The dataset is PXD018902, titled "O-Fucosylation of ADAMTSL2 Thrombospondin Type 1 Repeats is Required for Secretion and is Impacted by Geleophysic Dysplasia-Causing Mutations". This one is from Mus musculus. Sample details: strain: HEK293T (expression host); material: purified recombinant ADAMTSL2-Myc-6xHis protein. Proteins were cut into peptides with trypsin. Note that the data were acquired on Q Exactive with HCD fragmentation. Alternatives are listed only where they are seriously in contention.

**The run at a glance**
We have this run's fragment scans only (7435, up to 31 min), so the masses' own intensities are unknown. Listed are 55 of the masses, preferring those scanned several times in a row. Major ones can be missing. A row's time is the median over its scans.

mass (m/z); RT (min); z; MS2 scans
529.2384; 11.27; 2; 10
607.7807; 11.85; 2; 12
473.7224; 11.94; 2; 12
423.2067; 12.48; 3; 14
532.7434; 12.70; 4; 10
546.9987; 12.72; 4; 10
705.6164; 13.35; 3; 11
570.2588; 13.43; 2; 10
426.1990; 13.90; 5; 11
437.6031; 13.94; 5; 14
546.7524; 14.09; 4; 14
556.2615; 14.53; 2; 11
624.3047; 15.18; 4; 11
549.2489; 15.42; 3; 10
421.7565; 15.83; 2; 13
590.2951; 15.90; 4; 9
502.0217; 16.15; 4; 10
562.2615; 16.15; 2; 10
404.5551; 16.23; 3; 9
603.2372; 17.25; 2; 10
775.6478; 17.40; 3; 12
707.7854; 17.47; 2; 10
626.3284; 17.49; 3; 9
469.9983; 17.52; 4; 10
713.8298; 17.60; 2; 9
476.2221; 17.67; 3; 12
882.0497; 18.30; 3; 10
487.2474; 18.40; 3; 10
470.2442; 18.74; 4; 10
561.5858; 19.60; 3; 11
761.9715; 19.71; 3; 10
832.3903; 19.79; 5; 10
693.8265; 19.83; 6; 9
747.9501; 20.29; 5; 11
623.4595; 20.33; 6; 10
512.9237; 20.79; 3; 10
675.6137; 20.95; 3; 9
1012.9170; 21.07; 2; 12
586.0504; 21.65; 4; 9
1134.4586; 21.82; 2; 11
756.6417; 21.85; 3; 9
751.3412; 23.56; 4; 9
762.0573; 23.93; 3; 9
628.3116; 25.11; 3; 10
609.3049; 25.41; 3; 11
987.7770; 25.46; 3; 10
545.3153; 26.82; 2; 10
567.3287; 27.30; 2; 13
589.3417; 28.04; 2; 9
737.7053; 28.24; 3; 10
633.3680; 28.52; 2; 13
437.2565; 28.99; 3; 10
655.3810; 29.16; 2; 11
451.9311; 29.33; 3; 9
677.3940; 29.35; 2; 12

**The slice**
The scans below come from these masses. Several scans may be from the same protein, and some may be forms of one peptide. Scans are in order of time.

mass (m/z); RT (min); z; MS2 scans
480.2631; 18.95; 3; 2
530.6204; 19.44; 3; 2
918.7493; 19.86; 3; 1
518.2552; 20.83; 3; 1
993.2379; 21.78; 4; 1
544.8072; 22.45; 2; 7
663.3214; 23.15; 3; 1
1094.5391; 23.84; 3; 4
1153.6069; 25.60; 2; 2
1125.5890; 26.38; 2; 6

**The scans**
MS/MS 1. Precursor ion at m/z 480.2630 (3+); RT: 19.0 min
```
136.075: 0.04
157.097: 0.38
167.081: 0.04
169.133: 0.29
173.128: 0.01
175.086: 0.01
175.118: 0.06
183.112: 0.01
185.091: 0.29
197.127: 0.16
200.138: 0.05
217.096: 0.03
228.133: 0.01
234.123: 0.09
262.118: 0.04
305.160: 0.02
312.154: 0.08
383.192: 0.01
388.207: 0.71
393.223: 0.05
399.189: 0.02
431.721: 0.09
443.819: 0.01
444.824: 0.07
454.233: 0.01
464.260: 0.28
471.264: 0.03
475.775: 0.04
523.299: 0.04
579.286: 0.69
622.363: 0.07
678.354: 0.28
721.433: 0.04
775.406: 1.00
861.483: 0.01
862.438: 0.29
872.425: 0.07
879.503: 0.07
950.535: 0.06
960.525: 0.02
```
Candidate: NFNIAGTVVK[Carbamidomethyl]YR (confidence 0.40)
From: ADAMTS-like protein 2 (Adamtsl2, Q7TSK7), if the peptide is right
Fragment matches: 175.12: y1 +R, 523.30: y3 +K[Carbamidomethyl]Y, 622.36: y4 +V, 721.43: y5 +V, 879.50: y7 +GT, 950.54: y8 +A, 475.78: y8²⁺, 393.22: y10³⁺ +NI, 262.12: b2 +NF, 861.48: y7-H2O, 234.12: a2, 136.08: Imm-Y

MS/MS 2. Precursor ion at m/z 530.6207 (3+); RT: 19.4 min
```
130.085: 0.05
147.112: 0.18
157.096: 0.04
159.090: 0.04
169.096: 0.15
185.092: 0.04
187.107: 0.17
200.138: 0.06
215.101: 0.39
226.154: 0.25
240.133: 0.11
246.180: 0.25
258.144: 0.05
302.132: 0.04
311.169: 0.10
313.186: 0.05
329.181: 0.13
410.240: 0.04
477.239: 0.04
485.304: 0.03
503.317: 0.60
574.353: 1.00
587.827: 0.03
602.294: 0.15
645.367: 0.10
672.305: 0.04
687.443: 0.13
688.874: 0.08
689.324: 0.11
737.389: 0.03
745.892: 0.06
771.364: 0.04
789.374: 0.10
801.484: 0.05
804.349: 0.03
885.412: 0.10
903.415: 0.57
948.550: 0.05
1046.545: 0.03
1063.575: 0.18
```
Candidate: VDSPKN[Deamidated]FNIAGTVVK (confidence 0.99)
From: ADAMTS-like protein 2 (Adamtsl2, Q7TSK7)
Fragment matches: 147.11: y1 +K, 246.18: y2 +V, 503.32: y5 +GTV, 574.35: y6 +A, 687.44: y7 +I, 801.48: y8 +N, 948.55: y9 +F, 1063.58: y10 +N[Deamidated], 745.89: y14²⁺, 215.10: b2 +VD, 302.13: b3 +S, 789.37: b7, 903.42: b8 +N, 130.09: y1-NH3, 485.30: y5-H2O, 1046.55: y10-NH3, 587.83: y11-NH3²⁺, 771.36: b7-H2O, 885.41: b8-H2O, 187.11: a2, 157.10: int. SP-CO, 185.09: int. SP, 226.15: int. PK, 240.13: int. GTV-H2O, 258.14: int. GTV, 313.19: int. SPK, 329.18: int. AGTV, 602.29: int. PKN[Deamidated]FN

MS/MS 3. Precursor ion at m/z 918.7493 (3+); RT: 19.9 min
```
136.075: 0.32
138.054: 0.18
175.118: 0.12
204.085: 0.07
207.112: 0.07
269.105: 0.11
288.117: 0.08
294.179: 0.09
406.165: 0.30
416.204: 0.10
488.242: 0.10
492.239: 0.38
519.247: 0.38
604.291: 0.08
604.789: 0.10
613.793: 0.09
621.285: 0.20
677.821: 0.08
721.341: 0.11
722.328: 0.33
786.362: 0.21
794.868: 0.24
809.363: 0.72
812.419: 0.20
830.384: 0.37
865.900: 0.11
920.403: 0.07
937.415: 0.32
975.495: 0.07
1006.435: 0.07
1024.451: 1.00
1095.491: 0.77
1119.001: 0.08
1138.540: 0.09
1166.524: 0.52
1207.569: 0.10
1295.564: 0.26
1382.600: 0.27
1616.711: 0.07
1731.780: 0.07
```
Candidate: MHHLPPVYYSFSEAASQSTESTER (confidence 0.99)
From: ADAMTS-like protein 2 (Adamtsl2, Q7TSK7)
Fragment matches: 175.12: y1 +R, 492.24: y4 +STE, 621.29: y5 +E, 722.33: y6 +T, 809.36: y7 +S, 937.42: y8 +Q, 1024.45: y9 +S, 1095.49: y10 +A, 1166.52: y11 +A, 1295.56: y12 +E, 1382.60: y13 +S, 1616.71: y15 +SF, 269.11: b2 +MH, 406.17: b3 +H, 519.25: b4 +L, 812.42: b7 +PPV, 975.50: b8 +Y, 488.24: b8²⁺, 1138.54: b9 +Y, 794.87: b13²⁺, 830.38: b14²⁺ +A, 865.90: b15²⁺ +A, 920.40: y8-NH3, 1006.44: y9-H2O, 1207.57: b10-H2O, 604.29: b10-H2O²⁺, 677.82: b11-H2O²⁺, 721.34: b12-H2O²⁺, 288.12: int. SEA, 294.18: int. PPV, 136.08: Imm-Y, 604.79: b10-H2O²⁺ isotope

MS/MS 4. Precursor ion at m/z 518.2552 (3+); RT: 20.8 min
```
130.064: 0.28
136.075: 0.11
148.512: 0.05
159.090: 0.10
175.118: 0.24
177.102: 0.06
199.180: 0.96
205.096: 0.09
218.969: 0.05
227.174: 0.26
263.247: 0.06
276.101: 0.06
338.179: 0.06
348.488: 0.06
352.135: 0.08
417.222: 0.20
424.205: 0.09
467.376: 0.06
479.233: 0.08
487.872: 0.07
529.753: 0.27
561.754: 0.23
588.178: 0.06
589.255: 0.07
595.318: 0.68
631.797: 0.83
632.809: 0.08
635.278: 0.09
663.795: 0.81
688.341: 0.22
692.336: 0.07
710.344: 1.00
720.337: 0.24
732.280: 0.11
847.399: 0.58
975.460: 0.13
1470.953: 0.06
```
Candidate: LLGFM[Oxidation]QHN[Deamidated]GSLYR (confidence 0.99)
From: ADAMTS-like protein 2 (Adamtsl2, Q7TSK7)
Fragment matches: 175.12: y1 +R, 338.18: y2 +Y, 595.32: y5 +GSL, 710.34: y6 +N[Deamidated], 847.40: y7 +H, 424.21: y7²⁺, 975.46: y8 +Q, 561.75: y9²⁺ +M[Oxidation], 663.80: y11²⁺ +GF, 720.34: y12²⁺ +L, 227.17: b2 +LL, 692.34: y6-H2O, 479.23: y8-H2O²⁺, 529.75: y9-CH4SO²⁺, 631.80: y11-CH4SO²⁺, 688.34: b6-H2O, 199.18: a2, 177.10: int. GF-CO, 205.10: int. GF, 276.10: int. M[Oxidation]Q, 136.08: Imm-Y

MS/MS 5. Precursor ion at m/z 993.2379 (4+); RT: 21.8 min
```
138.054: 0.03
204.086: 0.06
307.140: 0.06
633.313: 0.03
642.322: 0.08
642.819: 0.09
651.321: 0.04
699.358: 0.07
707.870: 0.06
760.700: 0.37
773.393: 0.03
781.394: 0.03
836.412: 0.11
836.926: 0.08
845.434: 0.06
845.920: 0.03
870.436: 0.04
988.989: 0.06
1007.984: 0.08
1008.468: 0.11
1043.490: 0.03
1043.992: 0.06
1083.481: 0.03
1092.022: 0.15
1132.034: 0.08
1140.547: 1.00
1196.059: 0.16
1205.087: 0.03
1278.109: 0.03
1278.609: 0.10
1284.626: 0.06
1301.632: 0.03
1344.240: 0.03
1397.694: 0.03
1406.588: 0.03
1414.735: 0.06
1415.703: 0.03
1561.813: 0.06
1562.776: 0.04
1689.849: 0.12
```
Candidate: QTSSERLGLNSQLFQPPAPEVELGPSRGQESNEVC[Carbamidomethyl]K via the M+1 peak (confidence 0.90)
From: ADAMTS-like protein 2 (Adamtsl2, Q7TSK7)
Fragment matches: 307.14: y2 +C[Carbamidomethyl]K, 1007.98: y18²⁺, 1043.49: y19²⁺ +A, 1092.02: y20²⁺ +P, 1140.55: y21²⁺ +P, 760.70: y21³⁺, 1278.11: y23²⁺ +FQ, 1301.63: b12, 651.32: b12²⁺, 1414.74: b13 +L, 707.87: b13²⁺, 1561.81: b14 +F, 781.39: b14²⁺, 1689.85: b15 +Q, 845.43: b15²⁺, 1205.09: b22²⁺, 1132.03: y21-NH3²⁺, 1196.06: y22-NH3²⁺, 1284.63: b12-NH3, 642.32: b12-H2O²⁺, 642.82: b12-NH3²⁺, 1397.69: b13-NH3, 699.36: b13-NH3²⁺, 836.41: b15-H2O²⁺, 836.93: b15-NH3²⁺, 1043.99: y19²⁺ isotope, 1278.61: y23²⁺ isotope

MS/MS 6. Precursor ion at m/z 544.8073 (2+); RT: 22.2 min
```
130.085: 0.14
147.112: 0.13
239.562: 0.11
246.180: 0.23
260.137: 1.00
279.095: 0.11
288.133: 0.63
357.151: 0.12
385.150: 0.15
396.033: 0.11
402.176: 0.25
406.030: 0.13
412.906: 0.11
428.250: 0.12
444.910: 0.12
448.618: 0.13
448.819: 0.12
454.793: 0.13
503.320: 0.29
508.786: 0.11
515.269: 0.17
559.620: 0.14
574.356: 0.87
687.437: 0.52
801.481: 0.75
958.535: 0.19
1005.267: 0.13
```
Relative to scan 2, the neutral mass is about 501.24 Da lighter. Shared peaks include that scan's y1, y2, y5, y6, y7 and y8. Moved by the same mass: scan 2's b7 to 288.13 (b2 here), b8 to 402.18 (b3 here).
Candidate: [Delta:H(2)C(2)]-NFNIAGTVVK (confidence 0.75)
From: ADAMTS-like protein 2 (Adamtsl2, Q7TSK7), if the peptide is right
Fragment matches: 147.11: y1 +K, 246.18: y2 +V, 503.32: y5 +GTV, 574.36: y6 +A, 687.44: y7 +I, 801.48: y8 +N, 288.13: b2 +[Delta:H(2)C(2)]-NF, 402.18: b3 +N, 130.09: y1-NH3, 385.15: b3-NH3, 260.14: a2

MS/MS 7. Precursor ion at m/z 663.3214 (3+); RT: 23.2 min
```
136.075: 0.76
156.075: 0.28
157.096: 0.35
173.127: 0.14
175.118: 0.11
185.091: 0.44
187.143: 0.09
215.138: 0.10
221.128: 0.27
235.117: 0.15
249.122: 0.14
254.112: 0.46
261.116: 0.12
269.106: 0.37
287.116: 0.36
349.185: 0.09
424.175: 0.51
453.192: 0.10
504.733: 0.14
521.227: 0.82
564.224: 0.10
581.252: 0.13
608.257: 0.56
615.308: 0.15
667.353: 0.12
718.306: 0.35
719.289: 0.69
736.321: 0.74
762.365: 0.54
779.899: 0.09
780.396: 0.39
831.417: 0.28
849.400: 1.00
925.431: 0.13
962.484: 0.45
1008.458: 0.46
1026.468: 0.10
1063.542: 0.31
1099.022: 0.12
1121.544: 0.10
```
Candidate: SPSITFEYTLLQSPHMH (confidence 0.98)
From: ADAMTS-like protein 2 (Adamtsl2, Q7TSK7)
Fragment matches: 156.08: y1 +H, 287.12: y2 +M, 424.18: y3 +H, 521.23: y4 +P, 261.12: y4²⁺, 608.26: y5 +S, 736.32: y6 +Q, 849.40: y7 +L, 962.48: y8 +L, 1063.54: y9 +T, 185.09: b2 +SP, 762.37: b7, 925.43: b8 +Y, 1026.47: b9 +T, 269.11: y2-H2O, 718.31: y6-H2O, 719.29: y6-NH3, 254.11: b3-H2O, 615.31: b6-H2O, 1008.46: b9-H2O, 1121.54: b10-H2O, 157.10: a2, 187.14: int. IT-CO, 215.14: int. IT, 221.13: int. TF-CO, 235.12: int. PH, 249.12: int. TF, 453.19: int. SPHM, 136.08: Imm-Y

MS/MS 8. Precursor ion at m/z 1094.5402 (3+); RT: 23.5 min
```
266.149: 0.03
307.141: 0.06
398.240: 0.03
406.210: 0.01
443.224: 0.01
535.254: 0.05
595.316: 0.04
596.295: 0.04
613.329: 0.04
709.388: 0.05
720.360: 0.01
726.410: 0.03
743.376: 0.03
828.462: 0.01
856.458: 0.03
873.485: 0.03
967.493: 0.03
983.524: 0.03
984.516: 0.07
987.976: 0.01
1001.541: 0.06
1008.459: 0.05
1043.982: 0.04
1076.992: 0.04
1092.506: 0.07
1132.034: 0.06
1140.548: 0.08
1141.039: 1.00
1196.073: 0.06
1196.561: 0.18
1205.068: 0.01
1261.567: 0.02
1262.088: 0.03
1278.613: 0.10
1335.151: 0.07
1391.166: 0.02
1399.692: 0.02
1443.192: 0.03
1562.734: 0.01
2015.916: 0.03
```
Candidate: LGLNSQLFQPPAPEVELGPSRGQESN[Deamidated]EVC[Carbamidomethyl]K (confidence 0.75); LGLNSQLFQPPAPEVELGPSRGQ[Deamidated]ESNEVC[Carbamidomethyl]K (confidence 0.10)
Localization is not certain.
From: ADAMTS-like protein 2 (Adamtsl2, Q7TSK7)
Fragment matches for the leading candidate: 307.14: y2 +C[Carbamidomethyl]K, 406.21: y3 +V, 535.25: y4 +E, 2015.92: y18, 1008.46: y18²⁺, 1043.98: y19²⁺ +A, 1092.51: y20²⁺ +P, 1141.04: y21²⁺ +P, 1205.07: y22²⁺ +Q, 1278.61: y23²⁺ +F, 1335.15: y24²⁺ +L, 398.24: b4, 613.33: b6 +SQ, 726.41: b7 +L, 873.49: b8 +F, 1001.54: b9 +Q, 1132.03: y21-H2O²⁺, 1196.07: y22-H2O²⁺, 1196.56: y22-NH3²⁺, 595.32: b6-H2O, 596.30: b6-NH3, 709.39: b7-NH3, 856.46: b8-NH3, 983.52: b9-H2O, 984.52: b9-NH3, 266.15: int. PPA, 443.22: int. LNSQ

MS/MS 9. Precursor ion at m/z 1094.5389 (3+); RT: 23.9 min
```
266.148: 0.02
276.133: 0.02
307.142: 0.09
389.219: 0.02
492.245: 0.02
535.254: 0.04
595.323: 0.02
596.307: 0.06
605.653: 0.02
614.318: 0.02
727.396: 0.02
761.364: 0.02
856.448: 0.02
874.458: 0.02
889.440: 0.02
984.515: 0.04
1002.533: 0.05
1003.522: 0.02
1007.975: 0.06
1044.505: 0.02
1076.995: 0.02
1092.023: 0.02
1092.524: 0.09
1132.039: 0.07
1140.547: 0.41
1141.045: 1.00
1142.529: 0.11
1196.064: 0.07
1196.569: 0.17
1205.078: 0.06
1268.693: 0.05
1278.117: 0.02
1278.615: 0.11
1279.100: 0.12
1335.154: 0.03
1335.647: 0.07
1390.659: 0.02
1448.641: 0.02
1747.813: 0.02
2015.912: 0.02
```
Candidate: LGLN[Deamidated]SQLFQPPAPEVELGPSRGQESNEVC[Carbamidomethyl]K (confidence 0.60); LGLNSQ[Deamidated]LFQPPAPEVELGPSRGQESNEVC[Carbamidomethyl]K (confidence 0.20)
Localization is not certain.
From: ADAMTS-like protein 2 (Adamtsl2, Q7TSK7)
Fragment matches for the leading candidate: 307.14: y2 +C[Carbamidomethyl]K, 535.25: y4 +EV, 1390.66: y12, 1007.98: y18²⁺, 1092.02: y20²⁺ +PA, 1140.55: y21²⁺ +P, 1278.12: y23²⁺ +FQ, 614.32: b6, 727.40: b7 +L, 874.46: b8 +F, 1002.53: b9 +Q, 1132.04: y21-NH3²⁺, 1196.06: y22-NH3²⁺, 596.31: b6-H2O, 856.45: b8-H2O, 984.52: b9-H2O, 266.15: int. PPA, 389.22: int. QLF, 492.25: int. PPAPE, 1141.05: y21²⁺ isotope, 1196.57: y22-NH3²⁺ isotope

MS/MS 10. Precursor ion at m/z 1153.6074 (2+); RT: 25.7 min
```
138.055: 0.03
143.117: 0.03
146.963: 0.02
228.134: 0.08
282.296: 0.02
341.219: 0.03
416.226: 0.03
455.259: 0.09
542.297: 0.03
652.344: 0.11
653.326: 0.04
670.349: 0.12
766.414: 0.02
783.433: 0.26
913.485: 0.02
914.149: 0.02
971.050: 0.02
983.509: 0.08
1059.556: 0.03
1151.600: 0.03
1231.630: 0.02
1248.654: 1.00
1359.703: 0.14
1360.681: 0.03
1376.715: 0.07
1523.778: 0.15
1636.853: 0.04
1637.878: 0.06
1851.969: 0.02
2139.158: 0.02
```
Candidate: [Carbamidomethyl]-LGLNSQLFQPPAPEVELGPSR (confidence 0.70)
From: ADAMTS-like protein 2 (Adamtsl2, Q7TSK7), if the peptide is right
Fragment matches: 416.23: y4, 983.51: y9, 1151.60: y11 +PA, 1248.65: y12 +P, 1376.72: y13 +Q, 1523.78: y14 +F, 1636.85: y15 +L, 1851.97: y17 +SQ, 228.13: b2 +[Carbamidomethyl]-LG, 341.22: b3 +L, 455.26: b4 +N, 542.30: b5 +S, 670.35: b6 +Q, 783.43: b7 +L, 1231.63: y12-NH3, 1059.56: y20-H2O²⁺, 652.34: b6-H2O, 653.33: b6-NH3, 766.41: b7-NH3, 913.49: b8-NH3, 143.12: a1

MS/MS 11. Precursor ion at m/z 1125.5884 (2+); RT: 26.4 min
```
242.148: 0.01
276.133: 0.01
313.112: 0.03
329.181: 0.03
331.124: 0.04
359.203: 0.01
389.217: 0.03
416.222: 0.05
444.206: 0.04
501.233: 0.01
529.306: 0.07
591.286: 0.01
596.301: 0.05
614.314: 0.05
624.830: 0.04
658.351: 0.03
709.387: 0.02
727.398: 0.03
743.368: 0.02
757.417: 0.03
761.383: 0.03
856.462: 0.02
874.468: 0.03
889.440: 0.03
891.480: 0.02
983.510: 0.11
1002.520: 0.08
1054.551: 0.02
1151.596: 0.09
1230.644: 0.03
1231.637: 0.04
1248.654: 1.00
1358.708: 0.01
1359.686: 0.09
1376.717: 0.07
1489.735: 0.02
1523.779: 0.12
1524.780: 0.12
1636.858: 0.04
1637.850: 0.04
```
Candidate: LGLN[Deamidated]SQLFQPPAPEVELGPSR (confidence 0.65); LGLNSQ[Deamidated]LFQPPAPEVELGPSR (confidence 0.25)
Localization is not certain.
From: ADAMTS-like protein 2 (Adamtsl2, Q7TSK7)
Fragment matches for the leading candidate: 359.20: y3 +PSR, 416.22: y4 +G, 529.31: y5 +L, 658.35: y6 +E, 757.42: y7 +V, 983.51: y9 +PE, 1054.55: y10 +A, 1151.60: y11 +P, 1248.65: y12 +P, 624.83: y12²⁺, 1376.72: y13 +Q, 1523.78: y14 +F, 1636.86: y15 +L, 614.31: b6, 727.40: b7 +L, 874.47: b8 +F, 1002.52: b9 +Q, 1230.64: y12-H2O, 1231.64: y12-NH3, 1358.71: y13-H2O, 1359.69: y13-NH3, 596.30: b6-H2O, 709.39: b7-H2O, 856.46: b8-H2O, 242.15: int. QL, 276.13: int. FQ, 313.11: int. N[Deamidated]SQ-H2O, 329.18: int. SQL, 331.12: int. N[Deamidated]SQ, 389.22: int. QLF, 444.21: int. LN[Deamidated]SQ, 1524.78: y14 isotope, 1637.85: y15 isotope

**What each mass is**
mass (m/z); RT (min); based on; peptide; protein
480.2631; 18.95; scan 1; NFNIAGTVVK[Carbamidomethyl]YR (only a guess); Adamtsl2, if the peptide is right
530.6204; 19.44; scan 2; VDSPKN[Deamidated]FNIAGTVVK; Adamtsl2
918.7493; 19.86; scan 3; MHHLPPVYYSFSEAASQSTESTER; Adamtsl2
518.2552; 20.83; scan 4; LLGFM[Oxidation]QHN[Deamidated]GSLYR; Adamtsl2
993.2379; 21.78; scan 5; QTSSERLGLNSQLFQPPAPEVELGPSRGQESNEVC[Carbamidomethyl]K via the M+1 peak; Adamtsl2
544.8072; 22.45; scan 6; [Delta:H(2)C(2)]-NFNIAGTVVK (uncertain); Adamtsl2, if the peptide is right
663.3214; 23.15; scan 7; SPSITFEYTLLQSPHMH; Adamtsl2
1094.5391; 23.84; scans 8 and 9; LGLNSQLFQPPAPEVELGPSRGQESN[Deamidated]EVC[Carbamidomethyl]K (site uncertain); Adamtsl2
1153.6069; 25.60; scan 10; [Carbamidomethyl]-LGLNSQLFQPPAPEVELGPSR (uncertain); Adamtsl2, if the peptide is right
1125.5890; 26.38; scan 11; LGLN[Deamidated]SQLFQPPAPEVELGPSR (site uncertain); Adamtsl2

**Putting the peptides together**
- Scans 2, 3, 4, 5, 7, 8, 9 and 11: 7 peptides of ADAMTS-like protein 2 (Adamtsl2, Q7TSK7). These scans cover residues 271-285, 321-359 and 367-415 of its 957 residues. Scans 1, 6 and 10 may belong here too.